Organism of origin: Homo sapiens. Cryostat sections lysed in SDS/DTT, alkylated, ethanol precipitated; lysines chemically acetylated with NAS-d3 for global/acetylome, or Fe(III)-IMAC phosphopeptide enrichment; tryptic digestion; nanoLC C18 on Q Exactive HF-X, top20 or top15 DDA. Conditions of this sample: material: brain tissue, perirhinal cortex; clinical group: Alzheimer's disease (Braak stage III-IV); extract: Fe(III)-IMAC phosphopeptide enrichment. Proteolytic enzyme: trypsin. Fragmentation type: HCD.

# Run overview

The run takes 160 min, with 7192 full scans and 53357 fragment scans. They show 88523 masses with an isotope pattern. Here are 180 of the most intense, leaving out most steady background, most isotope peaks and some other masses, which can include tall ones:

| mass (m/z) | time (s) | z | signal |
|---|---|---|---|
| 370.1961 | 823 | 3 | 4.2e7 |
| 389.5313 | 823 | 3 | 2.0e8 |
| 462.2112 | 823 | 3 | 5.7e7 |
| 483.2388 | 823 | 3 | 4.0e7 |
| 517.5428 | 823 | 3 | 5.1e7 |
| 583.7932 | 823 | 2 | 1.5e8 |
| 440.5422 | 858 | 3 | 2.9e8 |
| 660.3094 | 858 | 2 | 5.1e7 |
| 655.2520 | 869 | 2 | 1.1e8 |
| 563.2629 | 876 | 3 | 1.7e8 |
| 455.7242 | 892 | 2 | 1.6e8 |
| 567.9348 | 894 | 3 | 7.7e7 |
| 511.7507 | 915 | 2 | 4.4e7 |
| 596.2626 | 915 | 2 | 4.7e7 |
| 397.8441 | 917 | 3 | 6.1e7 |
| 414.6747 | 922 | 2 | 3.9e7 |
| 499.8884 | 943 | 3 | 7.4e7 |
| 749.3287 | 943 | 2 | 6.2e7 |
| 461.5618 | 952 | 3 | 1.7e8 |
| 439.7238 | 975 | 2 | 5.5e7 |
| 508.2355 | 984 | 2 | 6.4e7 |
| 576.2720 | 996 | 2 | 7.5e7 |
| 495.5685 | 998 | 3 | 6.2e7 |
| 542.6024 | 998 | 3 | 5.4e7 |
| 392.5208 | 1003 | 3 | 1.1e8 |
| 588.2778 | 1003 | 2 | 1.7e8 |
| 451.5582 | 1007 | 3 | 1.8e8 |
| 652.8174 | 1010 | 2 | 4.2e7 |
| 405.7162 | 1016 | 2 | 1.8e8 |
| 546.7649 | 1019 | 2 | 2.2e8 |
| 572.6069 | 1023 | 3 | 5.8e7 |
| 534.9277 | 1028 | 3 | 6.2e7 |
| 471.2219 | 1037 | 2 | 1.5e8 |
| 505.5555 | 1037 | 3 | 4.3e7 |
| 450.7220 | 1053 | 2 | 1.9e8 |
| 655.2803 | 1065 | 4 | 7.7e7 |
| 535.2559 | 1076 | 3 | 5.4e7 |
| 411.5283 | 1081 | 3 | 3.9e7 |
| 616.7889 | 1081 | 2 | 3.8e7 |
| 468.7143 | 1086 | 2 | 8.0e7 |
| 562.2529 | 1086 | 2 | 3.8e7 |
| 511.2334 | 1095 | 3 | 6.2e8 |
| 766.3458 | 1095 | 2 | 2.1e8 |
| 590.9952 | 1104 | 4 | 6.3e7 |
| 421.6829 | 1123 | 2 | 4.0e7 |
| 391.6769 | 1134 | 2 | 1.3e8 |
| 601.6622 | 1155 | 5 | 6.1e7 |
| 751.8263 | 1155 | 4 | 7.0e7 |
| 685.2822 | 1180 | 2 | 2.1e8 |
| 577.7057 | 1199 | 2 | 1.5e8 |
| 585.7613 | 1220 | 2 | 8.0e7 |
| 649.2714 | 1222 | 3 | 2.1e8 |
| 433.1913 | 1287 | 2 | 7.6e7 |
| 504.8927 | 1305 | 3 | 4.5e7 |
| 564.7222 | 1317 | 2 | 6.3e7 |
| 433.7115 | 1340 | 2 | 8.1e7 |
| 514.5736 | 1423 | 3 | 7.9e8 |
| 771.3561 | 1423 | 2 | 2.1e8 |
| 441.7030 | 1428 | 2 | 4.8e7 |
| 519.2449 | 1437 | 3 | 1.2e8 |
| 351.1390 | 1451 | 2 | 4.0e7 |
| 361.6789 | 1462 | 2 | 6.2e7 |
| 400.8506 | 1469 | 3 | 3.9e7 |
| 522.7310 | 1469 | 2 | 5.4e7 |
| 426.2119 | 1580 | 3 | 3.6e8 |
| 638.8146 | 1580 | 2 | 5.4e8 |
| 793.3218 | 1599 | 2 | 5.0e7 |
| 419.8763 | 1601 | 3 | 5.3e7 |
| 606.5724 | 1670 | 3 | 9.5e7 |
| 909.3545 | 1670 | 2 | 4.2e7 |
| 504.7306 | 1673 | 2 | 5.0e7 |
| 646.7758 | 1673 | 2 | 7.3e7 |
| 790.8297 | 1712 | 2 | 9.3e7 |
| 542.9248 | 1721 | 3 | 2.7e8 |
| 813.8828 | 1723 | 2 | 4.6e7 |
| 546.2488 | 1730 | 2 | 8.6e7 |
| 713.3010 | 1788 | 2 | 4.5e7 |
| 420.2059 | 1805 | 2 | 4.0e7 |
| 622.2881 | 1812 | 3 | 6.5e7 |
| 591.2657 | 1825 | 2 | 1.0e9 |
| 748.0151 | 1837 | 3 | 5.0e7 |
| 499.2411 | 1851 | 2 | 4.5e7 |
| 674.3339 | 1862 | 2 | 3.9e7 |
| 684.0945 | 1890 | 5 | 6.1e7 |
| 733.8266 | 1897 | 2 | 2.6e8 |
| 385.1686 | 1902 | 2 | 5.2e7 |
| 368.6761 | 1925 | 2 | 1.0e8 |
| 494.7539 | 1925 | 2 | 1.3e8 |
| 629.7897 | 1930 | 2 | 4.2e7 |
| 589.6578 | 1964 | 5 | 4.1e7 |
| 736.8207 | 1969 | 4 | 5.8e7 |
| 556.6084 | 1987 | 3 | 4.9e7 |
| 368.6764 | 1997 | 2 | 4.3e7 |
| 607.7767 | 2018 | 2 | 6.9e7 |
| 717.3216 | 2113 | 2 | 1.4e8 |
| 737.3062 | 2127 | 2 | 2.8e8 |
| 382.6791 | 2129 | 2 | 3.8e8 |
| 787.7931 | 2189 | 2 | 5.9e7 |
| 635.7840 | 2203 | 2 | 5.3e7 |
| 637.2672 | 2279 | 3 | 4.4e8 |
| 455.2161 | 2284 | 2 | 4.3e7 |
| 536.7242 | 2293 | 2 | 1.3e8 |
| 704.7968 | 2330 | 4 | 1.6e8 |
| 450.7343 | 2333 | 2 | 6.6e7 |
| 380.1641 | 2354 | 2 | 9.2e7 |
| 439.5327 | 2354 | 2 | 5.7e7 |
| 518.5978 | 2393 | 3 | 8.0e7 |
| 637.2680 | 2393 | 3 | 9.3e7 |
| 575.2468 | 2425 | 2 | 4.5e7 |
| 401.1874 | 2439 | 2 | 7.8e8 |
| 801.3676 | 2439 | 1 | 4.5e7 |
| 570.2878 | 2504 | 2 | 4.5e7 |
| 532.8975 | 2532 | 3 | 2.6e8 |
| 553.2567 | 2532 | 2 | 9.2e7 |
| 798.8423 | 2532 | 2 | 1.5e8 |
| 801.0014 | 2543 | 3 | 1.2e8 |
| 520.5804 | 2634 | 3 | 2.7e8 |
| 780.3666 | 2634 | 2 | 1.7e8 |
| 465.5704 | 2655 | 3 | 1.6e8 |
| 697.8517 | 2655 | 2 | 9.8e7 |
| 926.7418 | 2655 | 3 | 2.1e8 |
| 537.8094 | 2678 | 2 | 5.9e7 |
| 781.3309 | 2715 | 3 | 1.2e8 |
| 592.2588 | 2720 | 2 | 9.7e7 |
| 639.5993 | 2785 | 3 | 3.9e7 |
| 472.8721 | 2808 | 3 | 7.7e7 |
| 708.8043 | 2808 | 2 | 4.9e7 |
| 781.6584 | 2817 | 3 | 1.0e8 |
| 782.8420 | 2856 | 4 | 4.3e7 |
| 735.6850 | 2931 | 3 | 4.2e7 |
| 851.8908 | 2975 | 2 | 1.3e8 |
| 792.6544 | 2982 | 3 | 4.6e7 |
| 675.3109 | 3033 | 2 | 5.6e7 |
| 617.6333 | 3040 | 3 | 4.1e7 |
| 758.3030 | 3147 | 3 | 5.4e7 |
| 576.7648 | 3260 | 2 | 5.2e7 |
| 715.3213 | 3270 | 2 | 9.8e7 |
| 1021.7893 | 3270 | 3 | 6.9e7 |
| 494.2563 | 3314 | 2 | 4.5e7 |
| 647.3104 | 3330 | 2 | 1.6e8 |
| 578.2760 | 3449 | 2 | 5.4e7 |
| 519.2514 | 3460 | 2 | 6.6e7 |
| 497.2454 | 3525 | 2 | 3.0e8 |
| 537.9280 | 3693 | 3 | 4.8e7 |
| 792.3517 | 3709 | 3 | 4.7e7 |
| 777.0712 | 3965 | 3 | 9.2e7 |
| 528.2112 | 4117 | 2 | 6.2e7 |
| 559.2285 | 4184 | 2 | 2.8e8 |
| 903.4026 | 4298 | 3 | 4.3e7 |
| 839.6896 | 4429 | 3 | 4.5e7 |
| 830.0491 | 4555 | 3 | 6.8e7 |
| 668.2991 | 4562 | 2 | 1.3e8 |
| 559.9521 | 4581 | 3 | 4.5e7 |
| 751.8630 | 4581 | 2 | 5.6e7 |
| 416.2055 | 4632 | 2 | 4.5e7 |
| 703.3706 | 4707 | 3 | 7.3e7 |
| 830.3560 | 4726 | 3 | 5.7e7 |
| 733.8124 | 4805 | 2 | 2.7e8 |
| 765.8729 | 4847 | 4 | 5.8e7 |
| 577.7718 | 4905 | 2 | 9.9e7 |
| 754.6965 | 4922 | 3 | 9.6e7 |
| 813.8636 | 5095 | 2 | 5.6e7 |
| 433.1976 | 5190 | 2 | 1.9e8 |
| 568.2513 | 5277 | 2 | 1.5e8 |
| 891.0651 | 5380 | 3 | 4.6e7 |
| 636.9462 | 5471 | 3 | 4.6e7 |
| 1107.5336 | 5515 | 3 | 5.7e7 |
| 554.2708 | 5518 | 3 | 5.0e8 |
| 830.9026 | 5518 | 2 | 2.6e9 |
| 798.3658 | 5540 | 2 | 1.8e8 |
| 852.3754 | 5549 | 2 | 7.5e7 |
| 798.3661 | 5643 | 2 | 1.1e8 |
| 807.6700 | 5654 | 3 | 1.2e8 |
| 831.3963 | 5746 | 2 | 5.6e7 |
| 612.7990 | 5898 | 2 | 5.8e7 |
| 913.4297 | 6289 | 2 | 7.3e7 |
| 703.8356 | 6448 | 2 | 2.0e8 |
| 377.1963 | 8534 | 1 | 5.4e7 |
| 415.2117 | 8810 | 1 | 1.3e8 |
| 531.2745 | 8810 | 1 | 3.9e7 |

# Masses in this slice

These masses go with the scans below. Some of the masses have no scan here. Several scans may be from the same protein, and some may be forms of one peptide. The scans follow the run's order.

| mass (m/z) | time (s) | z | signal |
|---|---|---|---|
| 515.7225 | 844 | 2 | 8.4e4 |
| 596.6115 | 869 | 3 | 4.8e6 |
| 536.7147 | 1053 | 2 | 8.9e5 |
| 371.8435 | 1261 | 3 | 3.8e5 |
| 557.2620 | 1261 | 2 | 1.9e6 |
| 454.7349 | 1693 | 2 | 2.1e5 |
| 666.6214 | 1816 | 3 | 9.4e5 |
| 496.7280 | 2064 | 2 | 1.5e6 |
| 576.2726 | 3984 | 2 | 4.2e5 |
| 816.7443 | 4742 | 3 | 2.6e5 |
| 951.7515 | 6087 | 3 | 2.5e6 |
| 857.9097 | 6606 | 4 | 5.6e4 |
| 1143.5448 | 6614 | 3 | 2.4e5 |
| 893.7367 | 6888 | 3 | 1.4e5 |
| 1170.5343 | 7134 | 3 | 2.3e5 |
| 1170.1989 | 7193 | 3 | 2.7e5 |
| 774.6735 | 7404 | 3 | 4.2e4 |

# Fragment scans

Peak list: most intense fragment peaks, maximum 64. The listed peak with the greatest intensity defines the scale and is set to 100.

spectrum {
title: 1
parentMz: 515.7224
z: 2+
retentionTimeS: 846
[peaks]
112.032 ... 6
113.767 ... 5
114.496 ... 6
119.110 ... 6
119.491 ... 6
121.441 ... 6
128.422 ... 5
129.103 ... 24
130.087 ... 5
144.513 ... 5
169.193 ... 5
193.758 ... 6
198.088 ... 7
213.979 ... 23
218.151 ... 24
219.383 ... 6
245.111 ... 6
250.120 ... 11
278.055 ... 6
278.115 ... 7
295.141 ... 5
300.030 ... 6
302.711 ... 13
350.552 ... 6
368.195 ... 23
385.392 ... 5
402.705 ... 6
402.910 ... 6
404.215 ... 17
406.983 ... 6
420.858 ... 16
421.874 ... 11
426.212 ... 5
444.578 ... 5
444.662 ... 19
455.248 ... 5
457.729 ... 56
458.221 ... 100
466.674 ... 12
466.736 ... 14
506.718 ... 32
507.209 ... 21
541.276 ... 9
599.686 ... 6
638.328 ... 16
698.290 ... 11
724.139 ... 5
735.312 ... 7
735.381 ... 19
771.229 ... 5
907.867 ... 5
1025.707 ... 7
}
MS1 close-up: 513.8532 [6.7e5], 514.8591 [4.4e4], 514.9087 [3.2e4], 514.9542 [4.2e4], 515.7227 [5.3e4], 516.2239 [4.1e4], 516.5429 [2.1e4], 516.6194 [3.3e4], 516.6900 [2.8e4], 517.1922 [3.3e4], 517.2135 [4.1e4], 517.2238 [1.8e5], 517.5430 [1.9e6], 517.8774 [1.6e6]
Best match: QS(+79.97)PPHGEAK
Chance of being right: 99%
From: Brefeldin A-inhibited guanine nucleotide-exchange protein 1 (ARFGEF1, Q9Y6D6)
Peak labels: {"506.718": "precursor-18(2+)", "129.103": "y_1-18", "218.151": "y_2", "368.195": "y_7(2+)", "507.209": "precursor-17(2+)", "735.381": "y_7", "404.215": "y_4", "638.328": "y_6", "466.736": "precursor-98(2+)", "541.276": "y_5", "198.088": "b_2-98", "278.055": "b_2-18", "402.705": "y_8-98(2+)", "295.141": "b_3-98", "130.087": "y_1-17"}

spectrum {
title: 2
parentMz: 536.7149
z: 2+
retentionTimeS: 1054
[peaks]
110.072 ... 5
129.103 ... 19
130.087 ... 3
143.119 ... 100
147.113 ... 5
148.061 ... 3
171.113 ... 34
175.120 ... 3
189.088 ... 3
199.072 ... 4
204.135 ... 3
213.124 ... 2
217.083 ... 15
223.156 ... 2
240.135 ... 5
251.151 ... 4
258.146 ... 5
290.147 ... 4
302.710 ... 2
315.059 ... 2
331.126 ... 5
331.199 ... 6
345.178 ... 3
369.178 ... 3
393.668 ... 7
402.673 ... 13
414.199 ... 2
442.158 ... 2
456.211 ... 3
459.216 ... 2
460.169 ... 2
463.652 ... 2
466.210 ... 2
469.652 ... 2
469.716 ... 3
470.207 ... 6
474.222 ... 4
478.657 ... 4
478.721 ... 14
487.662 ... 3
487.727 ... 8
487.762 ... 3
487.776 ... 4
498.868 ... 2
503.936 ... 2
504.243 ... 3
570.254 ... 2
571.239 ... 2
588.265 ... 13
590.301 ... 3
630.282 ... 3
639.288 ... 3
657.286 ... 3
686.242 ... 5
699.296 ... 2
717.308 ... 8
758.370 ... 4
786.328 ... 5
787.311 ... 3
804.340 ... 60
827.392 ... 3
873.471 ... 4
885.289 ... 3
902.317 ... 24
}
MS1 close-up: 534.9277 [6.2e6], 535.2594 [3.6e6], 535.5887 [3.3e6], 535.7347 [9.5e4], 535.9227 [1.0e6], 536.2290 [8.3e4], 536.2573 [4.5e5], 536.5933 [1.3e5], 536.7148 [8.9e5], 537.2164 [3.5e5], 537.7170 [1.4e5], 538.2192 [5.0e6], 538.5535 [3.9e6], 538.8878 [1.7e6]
Best match: GLSEKENS(+79.97)E
Chance of being right: 99%
From: Synaptotagmin-3 (SYT3, Q9BQG1)
Peak labels: {"143.119": "a_2", "804.340": "y_7-98", "171.113": "b_2", "902.317": "y_7", "217.083": "y_2-98", "588.265": "y_5-98", "402.673": "y_7-98(2+)", "717.308": "y_6-98", "487.727": "precursor-98(2+)", "258.146": "b_3", "331.126": "y_3-98", "686.242": "y_5", "240.135": "b_3-18", "758.370": "b_7", "474.222": "int(SEKE)", "148.061": "y_1", "345.178": "int(SEK)", "827.392": "b_8-98", "369.178": "b_4-18", "885.289": "y_7-17", "459.216": "y_8-98(2+)", "315.059": "y_2", "414.199": "b_8-98(2+)", "460.169": "y_4-98"}

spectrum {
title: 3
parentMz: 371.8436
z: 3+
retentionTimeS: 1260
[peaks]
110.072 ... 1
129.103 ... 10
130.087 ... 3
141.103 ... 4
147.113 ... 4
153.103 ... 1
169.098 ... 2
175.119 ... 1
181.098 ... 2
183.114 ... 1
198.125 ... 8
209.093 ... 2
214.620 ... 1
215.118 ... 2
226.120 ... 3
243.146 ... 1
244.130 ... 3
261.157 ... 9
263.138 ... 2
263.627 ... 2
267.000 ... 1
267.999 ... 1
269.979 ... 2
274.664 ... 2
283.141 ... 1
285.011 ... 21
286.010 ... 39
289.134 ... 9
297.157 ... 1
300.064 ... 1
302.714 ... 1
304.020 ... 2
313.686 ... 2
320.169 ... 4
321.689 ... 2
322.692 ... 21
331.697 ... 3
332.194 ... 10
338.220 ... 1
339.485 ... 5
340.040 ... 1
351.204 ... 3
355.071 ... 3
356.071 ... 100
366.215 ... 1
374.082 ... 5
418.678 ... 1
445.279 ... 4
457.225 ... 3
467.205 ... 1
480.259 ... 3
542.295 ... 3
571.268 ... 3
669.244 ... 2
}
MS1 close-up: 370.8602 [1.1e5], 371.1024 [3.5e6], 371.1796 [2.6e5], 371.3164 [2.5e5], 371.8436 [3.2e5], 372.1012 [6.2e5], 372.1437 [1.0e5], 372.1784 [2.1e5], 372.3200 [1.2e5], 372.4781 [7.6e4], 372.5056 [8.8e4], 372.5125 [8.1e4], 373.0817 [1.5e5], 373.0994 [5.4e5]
Best match: KC(+57.02)S(+79.97)VNLANK
Chance of being right: 99%
From: Isoform 1 of Four and a half LIM domains protein 1 (FHL1, Q13642-1) (or a close relative)
Peak labels: {"129.103": "y_1-18", "332.194": "y_3", "261.157": "y_2", "289.134": "b_2", "147.113": "y_1", "445.279": "y_4", "457.225": "b_4-98", "571.268": "b_5-98", "542.295": "y_5-17", "244.130": "y_2-17", "130.087": "y_1-17", "669.244": "b_5", "418.678": "b_7-17(2+)", "243.146": "y_2-18"}

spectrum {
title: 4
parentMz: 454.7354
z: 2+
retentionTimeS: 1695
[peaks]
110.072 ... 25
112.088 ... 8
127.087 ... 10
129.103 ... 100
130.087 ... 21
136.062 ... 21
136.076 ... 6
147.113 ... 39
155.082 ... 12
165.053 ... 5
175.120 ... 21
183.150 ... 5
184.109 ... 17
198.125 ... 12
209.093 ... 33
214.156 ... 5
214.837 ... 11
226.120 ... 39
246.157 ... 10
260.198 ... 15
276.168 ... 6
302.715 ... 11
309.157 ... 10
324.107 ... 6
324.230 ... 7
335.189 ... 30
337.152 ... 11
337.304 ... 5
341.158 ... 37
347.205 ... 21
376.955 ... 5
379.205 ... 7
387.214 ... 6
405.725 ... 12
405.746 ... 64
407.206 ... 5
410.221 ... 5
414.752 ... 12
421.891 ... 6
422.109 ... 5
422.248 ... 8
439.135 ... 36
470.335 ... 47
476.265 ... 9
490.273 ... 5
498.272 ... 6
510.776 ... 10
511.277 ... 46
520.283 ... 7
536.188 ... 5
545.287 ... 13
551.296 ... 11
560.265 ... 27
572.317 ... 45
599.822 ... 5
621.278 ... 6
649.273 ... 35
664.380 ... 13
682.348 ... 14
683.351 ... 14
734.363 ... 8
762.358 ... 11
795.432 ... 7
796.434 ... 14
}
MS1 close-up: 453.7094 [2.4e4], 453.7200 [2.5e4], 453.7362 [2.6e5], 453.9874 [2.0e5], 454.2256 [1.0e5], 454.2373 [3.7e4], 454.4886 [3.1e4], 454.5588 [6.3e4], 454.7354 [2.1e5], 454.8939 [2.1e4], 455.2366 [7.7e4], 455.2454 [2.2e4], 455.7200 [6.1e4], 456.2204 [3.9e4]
Best match: RS(+79.97)DPLLK
Chance of being right: 99%
From: Protocadherin gamma-C3 (PCDHGC3, Q9UN70)
Peak labels: {"129.103": "y_1-18", "405.746": "precursor-98(2+)", "470.335": "y_4", "147.113": "y_1", "341.158": "b_3-98", "439.135": "b_3", "649.273": "b_5", "130.087": "y_1-17", "260.198": "y_2", "664.380": "b_6-98", "762.358": "b_6", "551.296": "b_5-98", "734.363": "a_6", "112.088": "R-17 immonium", "324.230": "int(PLL)", "621.278": "a_5", "324.107": "b_2", "536.188": "b_4", "422.109": "b_3-17"}

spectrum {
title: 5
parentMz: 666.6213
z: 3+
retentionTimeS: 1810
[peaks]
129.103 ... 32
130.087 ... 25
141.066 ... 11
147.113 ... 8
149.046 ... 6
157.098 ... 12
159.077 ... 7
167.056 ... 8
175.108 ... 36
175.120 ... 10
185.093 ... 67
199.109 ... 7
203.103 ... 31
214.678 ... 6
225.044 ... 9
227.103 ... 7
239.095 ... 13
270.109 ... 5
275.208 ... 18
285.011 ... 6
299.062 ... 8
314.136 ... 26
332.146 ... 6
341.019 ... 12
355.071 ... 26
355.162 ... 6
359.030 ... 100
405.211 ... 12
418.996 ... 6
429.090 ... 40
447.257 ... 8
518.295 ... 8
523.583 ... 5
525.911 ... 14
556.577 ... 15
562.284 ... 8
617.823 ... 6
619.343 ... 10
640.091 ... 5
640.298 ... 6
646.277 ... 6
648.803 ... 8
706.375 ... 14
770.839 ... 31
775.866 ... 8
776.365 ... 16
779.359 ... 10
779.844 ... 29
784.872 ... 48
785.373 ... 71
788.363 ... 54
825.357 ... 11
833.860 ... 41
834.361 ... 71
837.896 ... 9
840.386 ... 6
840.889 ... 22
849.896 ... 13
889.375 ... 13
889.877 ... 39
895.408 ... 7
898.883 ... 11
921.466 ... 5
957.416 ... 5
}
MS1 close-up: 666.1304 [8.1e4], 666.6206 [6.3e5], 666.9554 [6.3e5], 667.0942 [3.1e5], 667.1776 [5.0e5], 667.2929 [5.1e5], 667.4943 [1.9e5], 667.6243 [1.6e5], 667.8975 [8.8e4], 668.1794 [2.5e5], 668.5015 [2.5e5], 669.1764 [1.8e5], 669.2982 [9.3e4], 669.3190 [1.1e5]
Best match: TTEPEQSHS(+79.97)NTSTLTER
Chance of being right: 60%
Lower-ranked matches: TTEPEQS(+79.97)HSNTSTLTER 35%
From: Ral GTPase-activating protein subunit alpha-1 (RALGAPA1, Q6GYQ0)
Peak labels for the leading candidate: {"785.373": "y_14-98(2+) isotope", "834.361": "y_14(2+) isotope", "185.093": "b_2-18", "784.872": "y_14-98(2+)", "833.860": "y_14(2+)", "175.108": "a_2", "203.103": "b_2", "314.136": "b_3-18", "706.375": "y_6", "889.375": "y_15-18(2+)", "405.211": "y_3", "619.343": "y_5", "175.120": "y_1", "518.295": "y_4", "332.146": "b_3", "355.162": "int(PEQ)", "921.466": "y_8"}

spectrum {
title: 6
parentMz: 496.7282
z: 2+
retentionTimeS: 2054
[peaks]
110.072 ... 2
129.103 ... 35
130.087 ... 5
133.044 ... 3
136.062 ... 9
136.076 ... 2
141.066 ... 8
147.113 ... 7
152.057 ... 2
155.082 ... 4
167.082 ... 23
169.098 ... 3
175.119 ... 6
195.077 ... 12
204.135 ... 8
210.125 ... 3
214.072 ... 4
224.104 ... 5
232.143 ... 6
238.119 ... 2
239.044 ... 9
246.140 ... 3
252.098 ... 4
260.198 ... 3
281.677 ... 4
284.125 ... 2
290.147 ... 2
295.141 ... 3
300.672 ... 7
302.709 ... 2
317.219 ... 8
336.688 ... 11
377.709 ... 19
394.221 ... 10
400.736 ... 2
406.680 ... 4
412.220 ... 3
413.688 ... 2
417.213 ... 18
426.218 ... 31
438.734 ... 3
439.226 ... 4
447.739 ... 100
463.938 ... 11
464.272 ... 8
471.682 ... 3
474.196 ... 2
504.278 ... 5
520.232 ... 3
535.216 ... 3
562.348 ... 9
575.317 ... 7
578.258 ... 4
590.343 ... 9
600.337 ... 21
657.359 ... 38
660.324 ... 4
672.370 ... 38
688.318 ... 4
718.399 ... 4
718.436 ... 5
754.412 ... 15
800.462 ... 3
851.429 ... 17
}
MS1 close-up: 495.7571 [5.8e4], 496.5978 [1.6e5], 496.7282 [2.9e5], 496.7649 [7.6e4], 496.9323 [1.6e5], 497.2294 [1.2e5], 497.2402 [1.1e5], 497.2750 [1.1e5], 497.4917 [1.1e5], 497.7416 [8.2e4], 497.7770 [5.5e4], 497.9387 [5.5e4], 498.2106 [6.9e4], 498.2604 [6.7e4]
Best match: AS(+79.97)PGPGELGK
Chance of being right: 99%
From: Transcription factor SOX-10 (SOX10, P56693)
Peak labels: {"447.739": "precursor-98(2+)", "657.359": "y_7", "129.103": "y_1-18", "600.337": "y_6", "377.709": "y_8(2+)", "754.412": "y_8", "239.044": "b_2", "317.219": "y_3", "204.135": "y_2", "141.066": "b_2-98", "300.672": "y_6(2+)", "147.113": "y_1", "130.087": "y_1-17", "155.082": "int(PG)", "578.258": "b_7-98", "412.220": "y_9-98(2+)", "295.141": "b_4-98", "284.125": "int(PGE)", "238.119": "b_3-98"}

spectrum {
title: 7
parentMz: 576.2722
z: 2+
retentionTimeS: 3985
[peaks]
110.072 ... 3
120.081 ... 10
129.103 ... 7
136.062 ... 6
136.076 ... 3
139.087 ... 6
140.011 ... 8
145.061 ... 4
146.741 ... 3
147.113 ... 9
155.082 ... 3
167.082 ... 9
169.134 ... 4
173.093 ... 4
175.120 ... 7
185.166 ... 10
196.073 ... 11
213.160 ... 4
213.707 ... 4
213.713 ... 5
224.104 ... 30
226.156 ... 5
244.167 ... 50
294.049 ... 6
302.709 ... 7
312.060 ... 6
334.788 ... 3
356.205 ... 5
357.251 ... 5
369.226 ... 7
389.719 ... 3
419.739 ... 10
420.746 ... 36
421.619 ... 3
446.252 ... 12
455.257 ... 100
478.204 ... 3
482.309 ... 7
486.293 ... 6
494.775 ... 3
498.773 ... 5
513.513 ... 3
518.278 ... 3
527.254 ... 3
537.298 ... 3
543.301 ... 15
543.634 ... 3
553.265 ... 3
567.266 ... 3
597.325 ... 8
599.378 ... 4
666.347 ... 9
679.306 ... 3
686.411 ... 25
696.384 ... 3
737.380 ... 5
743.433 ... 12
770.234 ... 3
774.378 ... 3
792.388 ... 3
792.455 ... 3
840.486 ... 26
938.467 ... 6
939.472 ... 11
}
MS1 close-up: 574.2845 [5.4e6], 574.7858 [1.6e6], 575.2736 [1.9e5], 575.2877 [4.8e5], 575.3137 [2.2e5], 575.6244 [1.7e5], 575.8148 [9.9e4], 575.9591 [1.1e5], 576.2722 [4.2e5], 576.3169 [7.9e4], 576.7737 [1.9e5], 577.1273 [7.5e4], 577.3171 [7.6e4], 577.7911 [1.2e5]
Best match: GSS(+79.97)PGSLEIPK
Chance of being right: 99%
From: Ral GTPase-activating protein subunit alpha-1 (RALGAPA1, Q6GYQ0)
Peak labels: {"455.257": "y_9-98(2+)", "244.167": "y_2", "420.746": "y_8(2+)", "840.486": "y_8", "686.411": "y_6", "743.433": "y_7", "147.113": "y_1", "597.325": "int(PGSLEI)", "129.103": "y_1-18", "486.293": "y_4", "312.060": "b_3", "294.049": "b_3-18", "357.251": "y_3", "498.773": "y_10-98(2+)", "226.156": "y_2-18", "145.061": "b_2", "599.378": "y_5", "567.266": "precursor-18(2+)", "155.082": "int(PG)"}

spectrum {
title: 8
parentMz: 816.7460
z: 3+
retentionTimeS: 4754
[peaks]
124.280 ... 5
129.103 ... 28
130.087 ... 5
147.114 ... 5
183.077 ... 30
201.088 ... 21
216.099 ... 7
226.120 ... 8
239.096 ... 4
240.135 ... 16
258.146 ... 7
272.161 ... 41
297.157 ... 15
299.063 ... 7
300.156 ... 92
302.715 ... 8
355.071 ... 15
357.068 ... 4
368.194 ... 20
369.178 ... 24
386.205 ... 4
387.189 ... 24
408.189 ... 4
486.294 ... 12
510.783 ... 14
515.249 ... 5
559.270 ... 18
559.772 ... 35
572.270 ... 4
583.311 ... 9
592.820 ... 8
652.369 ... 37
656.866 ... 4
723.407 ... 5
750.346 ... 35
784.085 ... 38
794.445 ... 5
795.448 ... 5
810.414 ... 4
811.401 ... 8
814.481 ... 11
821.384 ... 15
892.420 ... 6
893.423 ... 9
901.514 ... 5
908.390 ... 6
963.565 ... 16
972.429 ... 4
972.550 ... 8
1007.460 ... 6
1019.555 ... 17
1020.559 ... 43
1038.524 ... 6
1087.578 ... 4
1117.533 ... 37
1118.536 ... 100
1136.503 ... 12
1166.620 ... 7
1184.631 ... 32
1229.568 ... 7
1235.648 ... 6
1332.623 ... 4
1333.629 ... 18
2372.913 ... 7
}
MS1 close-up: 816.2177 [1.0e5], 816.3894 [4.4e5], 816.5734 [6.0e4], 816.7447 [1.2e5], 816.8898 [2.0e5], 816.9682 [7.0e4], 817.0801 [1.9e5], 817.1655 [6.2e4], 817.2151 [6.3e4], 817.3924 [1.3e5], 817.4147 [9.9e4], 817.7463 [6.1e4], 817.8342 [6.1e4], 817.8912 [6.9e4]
Best match: RVS(+79.97)QDLEVEKPDASPTSLQLR
Chance of being right: 90%
From: SAM and SH3 domain-containing protein 1 (SASH1, O94885)
Peak labels: {"784.085": "precursor-98(3+)", "1184.631": "y_11", "1136.503": "b_9", "814.481": "y_7", "592.820": "y_11(2+)", "972.550": "y_9", "1166.620": "b_10-98", "1038.524": "b_9-98", "1007.460": "b_8", "908.390": "b_7", "901.514": "y_8", "656.866": "y_12(2+)", "1087.578": "y_10", "810.414": "b_7-98"}

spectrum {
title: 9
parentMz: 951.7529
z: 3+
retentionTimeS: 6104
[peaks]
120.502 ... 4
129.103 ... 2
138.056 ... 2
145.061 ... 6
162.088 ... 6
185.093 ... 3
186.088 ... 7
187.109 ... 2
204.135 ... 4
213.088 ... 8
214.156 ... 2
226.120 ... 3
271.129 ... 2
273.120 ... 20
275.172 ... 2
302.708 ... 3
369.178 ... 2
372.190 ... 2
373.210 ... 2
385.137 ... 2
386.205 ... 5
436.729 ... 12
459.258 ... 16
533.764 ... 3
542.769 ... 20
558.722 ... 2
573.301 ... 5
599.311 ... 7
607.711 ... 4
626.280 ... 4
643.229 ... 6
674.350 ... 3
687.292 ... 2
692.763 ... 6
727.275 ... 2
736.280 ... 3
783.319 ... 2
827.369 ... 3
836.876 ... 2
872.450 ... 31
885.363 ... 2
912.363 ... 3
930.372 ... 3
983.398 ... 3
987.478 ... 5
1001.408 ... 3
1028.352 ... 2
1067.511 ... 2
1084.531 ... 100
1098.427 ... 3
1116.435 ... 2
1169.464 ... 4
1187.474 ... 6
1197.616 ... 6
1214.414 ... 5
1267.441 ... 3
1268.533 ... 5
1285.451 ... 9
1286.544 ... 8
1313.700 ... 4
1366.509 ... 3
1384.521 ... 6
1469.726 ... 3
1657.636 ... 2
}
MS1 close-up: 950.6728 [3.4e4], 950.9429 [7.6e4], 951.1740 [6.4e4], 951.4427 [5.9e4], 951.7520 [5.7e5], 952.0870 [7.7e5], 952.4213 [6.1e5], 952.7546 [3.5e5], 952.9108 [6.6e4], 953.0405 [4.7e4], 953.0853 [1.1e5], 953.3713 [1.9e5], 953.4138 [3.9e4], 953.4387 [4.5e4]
Best match: EEGS(+79.97)LSDTEADAVSGQLPDPTTNPSAGK
Chance of being right: 45%
Lower-ranked matches: EEGSLS(+79.97)DTEADAVSGQLPDPTTNPSAGK 45%; EEGSLSDT(+79.97)EADAVSGQLPDPTTNPSAGK 10%
From: Leucine-rich repeat-containing protein 47 (LRRC47, Q8N1G4)
Peak labels for the leading candidate: {"1084.531": "y_11", "872.450": "y_9", "273.120": "int(SGQ)", "542.769": "y_11(2+)", "459.258": "y_5", "436.729": "y_9(2+)", "1285.451": "b_12", "1286.544": "b_13-98", "213.088": "int(PD)", "599.311": "y_12(2+)", "186.088": "int(GQ)", "145.061": "int(SG)", "1187.474": "b_12-98", "1384.521": "b_13", "1197.616": "y_12", "987.478": "y_10", "573.301": "y_6", "1214.414": "b_11", "386.205": "int(SGQL)", "204.135": "y_2", "626.280": "int(PDPTTN)", "1469.726": "y_15", "1001.408": "b_10-98", "674.350": "y_7", "930.372": "b_9-98", "1267.441": "b_12-18", "1366.509": "b_13-18", "185.093": "int(PS)", "533.764": "y_11-18(2+)", "372.190": "int(VSGQ)", "275.172": "y_3", "1067.511": "y_11-17", "1028.352": "b_9", "187.109": "y_2-17", "385.137": "b_4-98", "1116.435": "b_11-98", "129.103": "y_1-18"}

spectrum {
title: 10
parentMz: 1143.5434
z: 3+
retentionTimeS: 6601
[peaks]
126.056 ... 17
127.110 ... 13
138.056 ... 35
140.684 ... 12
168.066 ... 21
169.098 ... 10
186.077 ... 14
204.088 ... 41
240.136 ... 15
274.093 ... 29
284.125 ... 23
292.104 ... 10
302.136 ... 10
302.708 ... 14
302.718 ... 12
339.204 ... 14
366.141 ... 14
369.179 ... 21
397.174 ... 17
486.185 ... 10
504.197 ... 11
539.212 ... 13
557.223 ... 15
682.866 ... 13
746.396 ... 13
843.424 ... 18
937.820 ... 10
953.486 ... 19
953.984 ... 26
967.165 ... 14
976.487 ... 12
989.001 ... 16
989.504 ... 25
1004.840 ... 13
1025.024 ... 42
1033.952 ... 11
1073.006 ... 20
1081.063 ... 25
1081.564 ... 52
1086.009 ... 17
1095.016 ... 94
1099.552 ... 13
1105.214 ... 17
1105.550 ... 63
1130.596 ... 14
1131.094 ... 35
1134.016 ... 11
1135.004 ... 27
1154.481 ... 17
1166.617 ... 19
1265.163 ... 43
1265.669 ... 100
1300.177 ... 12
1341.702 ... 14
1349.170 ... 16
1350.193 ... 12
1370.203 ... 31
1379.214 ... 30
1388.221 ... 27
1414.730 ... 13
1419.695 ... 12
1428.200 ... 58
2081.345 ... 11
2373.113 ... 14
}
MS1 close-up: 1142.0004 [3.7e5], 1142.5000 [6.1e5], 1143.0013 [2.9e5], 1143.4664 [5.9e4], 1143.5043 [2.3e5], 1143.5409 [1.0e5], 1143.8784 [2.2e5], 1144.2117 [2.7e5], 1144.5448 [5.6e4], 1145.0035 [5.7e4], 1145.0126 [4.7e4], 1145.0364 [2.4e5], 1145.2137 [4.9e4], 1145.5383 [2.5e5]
Best match: DSVDSAGTS(+79.97)PTAVLAAGEEVGAGGGPGGGRPGAGTPLR
Chance of being right: 55%
From: Tumor protein p63-regulated gene 1-like protein (TPRG1L, Q5T0D9), if the peptide is right
Peak labels: {"1265.669": "y_29(2+) isotope", "1081.564": "y_25(2+) isotope", "1265.163": "y_29(2+)", "1131.094": "y_26(2+) isotope", "953.984": "y_22(2+) isotope", "989.504": "y_23(2+) isotope", "1081.063": "y_25(2+)", "284.125": "b_3-18", "953.486": "y_22(2+)", "989.001": "y_23(2+)", "557.223": "b_6-18", "1130.596": "y_26(2+)", "746.396": "y_18(2+)", "1350.193": "y_31-98(2+)", "504.197": "b_5", "486.185": "b_5-18", "302.136": "b_3"}

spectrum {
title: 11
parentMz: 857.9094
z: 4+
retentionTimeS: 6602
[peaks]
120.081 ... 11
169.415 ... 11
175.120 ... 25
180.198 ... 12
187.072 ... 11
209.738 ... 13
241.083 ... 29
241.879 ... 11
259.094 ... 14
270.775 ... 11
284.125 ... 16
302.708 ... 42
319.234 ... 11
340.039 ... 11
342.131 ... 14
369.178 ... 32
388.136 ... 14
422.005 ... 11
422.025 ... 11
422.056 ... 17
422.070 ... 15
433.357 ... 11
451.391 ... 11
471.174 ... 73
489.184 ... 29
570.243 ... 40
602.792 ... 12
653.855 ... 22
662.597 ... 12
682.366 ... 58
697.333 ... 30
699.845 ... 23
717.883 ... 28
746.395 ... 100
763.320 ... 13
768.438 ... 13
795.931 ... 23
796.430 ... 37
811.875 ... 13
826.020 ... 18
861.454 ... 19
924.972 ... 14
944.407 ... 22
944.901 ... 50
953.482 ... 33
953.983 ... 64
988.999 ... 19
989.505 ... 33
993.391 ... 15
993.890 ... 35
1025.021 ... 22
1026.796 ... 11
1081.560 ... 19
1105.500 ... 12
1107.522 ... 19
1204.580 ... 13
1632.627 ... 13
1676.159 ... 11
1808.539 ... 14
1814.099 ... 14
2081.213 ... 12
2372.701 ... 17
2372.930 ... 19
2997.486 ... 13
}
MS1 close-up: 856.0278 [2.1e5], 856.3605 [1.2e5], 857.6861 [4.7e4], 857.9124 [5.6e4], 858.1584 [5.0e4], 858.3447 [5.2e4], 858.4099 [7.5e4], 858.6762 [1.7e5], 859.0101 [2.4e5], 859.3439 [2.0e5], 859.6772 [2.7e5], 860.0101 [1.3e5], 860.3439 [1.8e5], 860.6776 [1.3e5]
Best match: DSVDSAGTS(+79.97)PTAVLAAGEEVGAGGGPGGGRPGAGTPLR
Chance of being right: 45%
Lower-ranked matches: DS(+79.97)VDSAGTSPTAVLAAGEEVGAGGGPGGGRPGAGTPLR 20%; DSVDS(+79.97)AGTSPTAVLAAGEEVGAGGGPGGGRPGAGTPLR 15%; DSVDSAGT(+79.97)SPTAVLAAGEEVGAGGGPGGGRPGAGTPLR 5%
From: Tumor protein p63-regulated gene 1-like protein (TPRG1L, Q5T0D9)
Peak labels for the leading candidate: {"746.395": "y_18(2+)", "953.983": "y_22(2+) isotope", "682.366": "y_16(2+)", "796.430": "y_19(2+) isotope", "989.505": "y_23(2+) isotope", "953.482": "y_22(2+)", "717.883": "y_17(2+)", "175.120": "y_1", "795.931": "y_19(2+)", "653.855": "y_15(2+)", "988.999": "y_23(2+)", "284.125": "b_3-18", "924.972": "y_21(2+)", "768.438": "y_8"}

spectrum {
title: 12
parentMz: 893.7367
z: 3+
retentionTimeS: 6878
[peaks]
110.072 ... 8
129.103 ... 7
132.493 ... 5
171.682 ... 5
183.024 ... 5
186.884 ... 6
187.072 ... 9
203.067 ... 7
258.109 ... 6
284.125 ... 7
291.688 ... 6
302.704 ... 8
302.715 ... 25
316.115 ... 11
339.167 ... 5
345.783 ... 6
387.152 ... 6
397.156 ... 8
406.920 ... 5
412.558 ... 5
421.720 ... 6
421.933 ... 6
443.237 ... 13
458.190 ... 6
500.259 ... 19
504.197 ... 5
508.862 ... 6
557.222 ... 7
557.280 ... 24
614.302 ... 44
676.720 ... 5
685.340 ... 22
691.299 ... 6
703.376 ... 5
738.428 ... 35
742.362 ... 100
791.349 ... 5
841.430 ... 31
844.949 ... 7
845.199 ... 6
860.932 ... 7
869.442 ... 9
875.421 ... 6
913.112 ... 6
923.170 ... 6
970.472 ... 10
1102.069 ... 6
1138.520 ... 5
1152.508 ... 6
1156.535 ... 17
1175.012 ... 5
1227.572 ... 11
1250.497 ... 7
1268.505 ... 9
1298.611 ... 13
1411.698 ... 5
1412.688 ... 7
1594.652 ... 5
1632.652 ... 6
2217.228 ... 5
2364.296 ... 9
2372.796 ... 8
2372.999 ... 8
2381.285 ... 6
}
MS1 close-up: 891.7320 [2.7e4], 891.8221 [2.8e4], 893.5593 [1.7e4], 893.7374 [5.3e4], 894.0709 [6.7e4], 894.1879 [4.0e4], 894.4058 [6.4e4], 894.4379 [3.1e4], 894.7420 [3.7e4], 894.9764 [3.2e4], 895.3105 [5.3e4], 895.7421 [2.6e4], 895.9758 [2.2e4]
Best match: DSVDSAGTS(+79.97)PTAVLAAGEEVGAGGGPGGGR
Chance of being right: 65%
Lower-ranked matches: DSVDSAGT(+79.97)SPTAVLAAGEEVGAGGGPGGGR 10%; DSVDSAGTSPT(+79.97)AVLAAGEEVGAGGGPGGGR 10%
From: Tumor protein p63-regulated gene 1-like protein (TPRG1L, Q5T0D9)
Peak labels for the leading candidate: {"742.362": "y_10", "614.302": "y_8", "841.430": "y_11", "557.280": "y_7", "685.340": "y_9", "500.259": "y_6", "1156.535": "y_14", "443.237": "y_5", "1298.611": "y_16", "316.115": "int(GEE)", "1227.572": "y_15", "970.472": "y_12", "187.072": "int(GE)", "1268.505": "b_13", "557.222": "b_6-18", "203.067": "b_2", "1250.497": "b_13-18", "284.125": "b_3-18", "387.152": "int(AGEE)", "258.109": "int(AGE)", "504.197": "b_5", "1138.520": "y_14-18", "1411.698": "y_17"}

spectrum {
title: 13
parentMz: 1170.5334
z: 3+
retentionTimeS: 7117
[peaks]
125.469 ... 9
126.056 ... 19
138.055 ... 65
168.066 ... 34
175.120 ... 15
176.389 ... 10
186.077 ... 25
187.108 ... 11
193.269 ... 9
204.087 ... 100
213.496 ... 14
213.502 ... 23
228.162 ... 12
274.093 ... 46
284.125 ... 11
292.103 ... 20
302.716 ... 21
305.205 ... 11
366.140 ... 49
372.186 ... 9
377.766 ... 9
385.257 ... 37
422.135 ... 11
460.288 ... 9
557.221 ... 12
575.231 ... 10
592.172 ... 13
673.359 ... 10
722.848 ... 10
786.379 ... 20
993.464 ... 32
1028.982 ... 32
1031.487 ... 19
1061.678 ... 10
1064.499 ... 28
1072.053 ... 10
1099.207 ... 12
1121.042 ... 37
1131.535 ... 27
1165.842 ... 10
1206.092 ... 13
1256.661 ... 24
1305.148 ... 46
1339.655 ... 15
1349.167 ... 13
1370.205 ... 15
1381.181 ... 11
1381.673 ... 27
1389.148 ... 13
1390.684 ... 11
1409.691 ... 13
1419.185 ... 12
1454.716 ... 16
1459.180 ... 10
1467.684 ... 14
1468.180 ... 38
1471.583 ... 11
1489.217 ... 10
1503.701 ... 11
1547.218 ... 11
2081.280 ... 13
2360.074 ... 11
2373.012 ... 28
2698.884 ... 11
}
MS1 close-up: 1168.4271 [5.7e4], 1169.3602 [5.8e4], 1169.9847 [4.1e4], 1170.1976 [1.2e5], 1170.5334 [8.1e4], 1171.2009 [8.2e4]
Best match: DSVDSAGTS(+79.97)PTAVLAAGEEVGAGGGPGGGRPGAGT(+79.97)PLR selected as M+1
Chance of being right: 90%
From: Tumor protein p63-regulated gene 1-like protein (TPRG1L, Q5T0D9)
Peak labels: {"1305.148": "y_29(2+)", "1468.180": "y_32(2+) isotope", "385.257": "y_3", "1121.042": "y_25(2+)", "993.464": "y_22(2+)", "1028.982": "y_23(2+)", "2373.012": "b_27-18", "1064.499": "y_24(2+)", "786.379": "y_18(2+)", "1339.655": "y_30-98(2+)", "175.120": "y_1", "1467.684": "y_32(2+)", "1206.092": "y_27(2+)", "557.221": "b_6-18", "284.125": "b_3-18", "575.231": "b_6", "1459.180": "y_32-17(2+)", "673.359": "y_16-98(2+)", "1072.053": "y_25-98(2+)"}

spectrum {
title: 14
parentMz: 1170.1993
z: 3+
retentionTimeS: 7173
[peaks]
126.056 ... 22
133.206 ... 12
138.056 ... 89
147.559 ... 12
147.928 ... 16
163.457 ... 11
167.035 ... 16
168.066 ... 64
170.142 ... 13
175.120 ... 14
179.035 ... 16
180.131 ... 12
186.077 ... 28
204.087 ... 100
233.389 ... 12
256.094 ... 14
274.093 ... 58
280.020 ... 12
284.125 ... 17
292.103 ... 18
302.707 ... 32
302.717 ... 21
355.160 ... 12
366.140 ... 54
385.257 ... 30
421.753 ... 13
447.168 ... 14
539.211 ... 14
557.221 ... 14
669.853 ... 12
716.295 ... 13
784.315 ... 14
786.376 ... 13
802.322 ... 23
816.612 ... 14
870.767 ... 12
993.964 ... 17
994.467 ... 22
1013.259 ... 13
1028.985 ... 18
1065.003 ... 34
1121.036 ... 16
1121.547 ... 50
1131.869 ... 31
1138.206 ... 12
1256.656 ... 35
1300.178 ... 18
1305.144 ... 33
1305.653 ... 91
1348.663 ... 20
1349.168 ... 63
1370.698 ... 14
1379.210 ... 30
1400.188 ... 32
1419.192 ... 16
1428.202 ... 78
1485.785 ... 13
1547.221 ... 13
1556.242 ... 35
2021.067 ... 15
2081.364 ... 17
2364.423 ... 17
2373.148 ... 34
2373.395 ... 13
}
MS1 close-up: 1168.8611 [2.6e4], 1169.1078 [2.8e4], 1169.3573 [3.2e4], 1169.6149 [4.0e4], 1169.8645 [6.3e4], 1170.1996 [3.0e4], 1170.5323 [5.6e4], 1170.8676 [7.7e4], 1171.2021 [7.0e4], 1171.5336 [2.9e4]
Best match: DS(+79.97)VDSAGTSPTAVLAAGEEVGAGGGPGGGRPGAGT(+79.97)PLR
Chance of being right: 25%
Lower-ranked matches: DSVDS(+79.97)AGTSPTAVLAAGEEVGAGGGPGGGRPGAGT(+79.97)PLR 25%
From: Tumor protein p63-regulated gene 1-like protein (TPRG1L, Q5T0D9), if the peptide is right
Peak labels for the leading candidate: {"1305.653": "y_29(2+) isotope", "1305.144": "y_29(2+)", "385.257": "y_3", "802.322": "b_9-98", "1348.663": "y_30(2+)", "1028.985": "y_23(2+)", "284.125": "b_3-98", "1121.036": "y_25(2+)", "1419.192": "y_32-17(2+)", "175.120": "y_1", "557.221": "b_6-98", "786.376": "y_18(2+)"}

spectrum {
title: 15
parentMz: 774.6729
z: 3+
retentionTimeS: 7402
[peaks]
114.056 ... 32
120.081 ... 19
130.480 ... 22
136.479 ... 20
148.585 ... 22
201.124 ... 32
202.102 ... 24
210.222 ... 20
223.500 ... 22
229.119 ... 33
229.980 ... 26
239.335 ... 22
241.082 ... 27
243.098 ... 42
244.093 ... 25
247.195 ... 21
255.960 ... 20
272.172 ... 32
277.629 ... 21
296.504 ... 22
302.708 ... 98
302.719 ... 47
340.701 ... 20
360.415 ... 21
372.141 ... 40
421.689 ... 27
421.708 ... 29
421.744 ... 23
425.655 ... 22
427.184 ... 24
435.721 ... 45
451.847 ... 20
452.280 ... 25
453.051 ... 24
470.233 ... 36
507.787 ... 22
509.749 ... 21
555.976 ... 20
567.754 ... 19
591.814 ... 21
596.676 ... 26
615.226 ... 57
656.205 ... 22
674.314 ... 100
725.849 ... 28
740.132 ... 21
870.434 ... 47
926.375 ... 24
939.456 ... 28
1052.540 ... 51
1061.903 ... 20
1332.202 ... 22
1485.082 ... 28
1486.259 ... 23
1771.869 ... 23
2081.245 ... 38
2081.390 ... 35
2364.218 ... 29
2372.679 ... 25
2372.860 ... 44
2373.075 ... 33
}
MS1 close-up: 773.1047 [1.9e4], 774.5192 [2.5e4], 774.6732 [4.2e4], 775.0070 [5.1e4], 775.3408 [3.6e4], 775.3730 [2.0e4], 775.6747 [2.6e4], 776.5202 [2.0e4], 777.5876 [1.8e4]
Best match: (+42.01)-AEEQDLSEVELS(+79.97)PVGSEEPR
Chance of being right: 90%
From: Transcription factor SOX-10 (SOX10, P56693)
Peak labels: {"674.314": "y_6", "615.226": "b_5", "1052.540": "y_10-98", "870.434": "y_8", "435.721": "y_8(2+)", "243.098": "b_2", "372.141": "b_3", "470.233": "y_9-98(2+)", "272.172": "y_2", "114.056": "b_1", "939.456": "y_9-98", "926.375": "b_8-18"}

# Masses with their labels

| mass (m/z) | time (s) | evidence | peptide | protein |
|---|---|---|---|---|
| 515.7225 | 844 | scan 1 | QS(+79.97)PPHGEAK | ARFGEF1 |
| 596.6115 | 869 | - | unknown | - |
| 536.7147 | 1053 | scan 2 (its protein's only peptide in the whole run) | GLSEKENS(+79.97)E | SYT3 (rests on one peptide) |
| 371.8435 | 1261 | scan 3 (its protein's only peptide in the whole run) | KC(+57.02)S(+79.97)VNLANK | FHL1 (or a close relative) (rests on one peptide) |
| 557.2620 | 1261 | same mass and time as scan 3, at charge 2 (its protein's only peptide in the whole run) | KC(+57.02)S(+79.97)VNLANK | FHL1 (or a close relative) (rests on one peptide) |
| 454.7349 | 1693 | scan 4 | RS(+79.97)DPLLK | PCDHGC3 |
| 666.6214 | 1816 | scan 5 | TTEPEQSHS(+79.97)NTSTLTER (site uncertain) | RALGAPA1 |
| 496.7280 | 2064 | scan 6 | AS(+79.97)PGPGELGK | SOX10 |
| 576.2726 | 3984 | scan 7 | GSS(+79.97)PGSLEIPK | RALGAPA1 |
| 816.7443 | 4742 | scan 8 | RVS(+79.97)QDLEVEKPDASPTSLQLR | SASH1 |
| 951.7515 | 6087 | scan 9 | EEGS(+79.97)LSDTEADAVSGQLPDPTTNPSAGK (site uncertain) | LRRC47 |
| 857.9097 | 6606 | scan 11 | DSVDSAGTS(+79.97)PTAVLAAGEEVGAGGGPGGGRPGAGTPLR (site uncertain) | TPRG1L |
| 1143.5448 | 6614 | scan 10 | DSVDSAGTS(+79.97)PTAVLAAGEEVGAGGGPGGGRPGAGTPLR (uncertain) | TPRG1L, if the peptide is right |
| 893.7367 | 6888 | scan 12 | DSVDSAGTS(+79.97)PTAVLAAGEEVGAGGGPGGGR (site uncertain) | TPRG1L |
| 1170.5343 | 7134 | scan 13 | DSVDSAGTS(+79.97)PTAVLAAGEEVGAGGGPGGGRPGAGT(+79.97)PLR selected as M+1 | TPRG1L |
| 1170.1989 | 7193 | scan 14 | DS(+79.97)VDSAGTSPTAVLAAGEEVGAGGGPGGGRPGAGT(+79.97)PLR (only a guess) | TPRG1L, if the peptide is right |
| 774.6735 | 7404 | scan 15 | (+42.01)-AEEQDLSEVELS(+79.97)PVGSEEPR | SOX10 |

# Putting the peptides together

- Scans 5 and 7: 2 peptides of Ral GTPase-activating protein subunit alpha-1 (RALGAPA1, Q6GYQ0). These scans cover residues 360-376 and 859-869 of its 2036 residues.
- Scans 6 and 15: 2 peptides of Transcription factor SOX-10 (SOX10, P56693). These scans cover residues 2-21 and 44-53 of its 466 residues.
- Scans 11, 12 and 13: 2 peptides of Tumor protein p63-regulated gene 1-like protein (TPRG1L, Q5T0D9). These scans cover residues 6-43 of its 272 residues. Scans 10 and 14 may belong here too.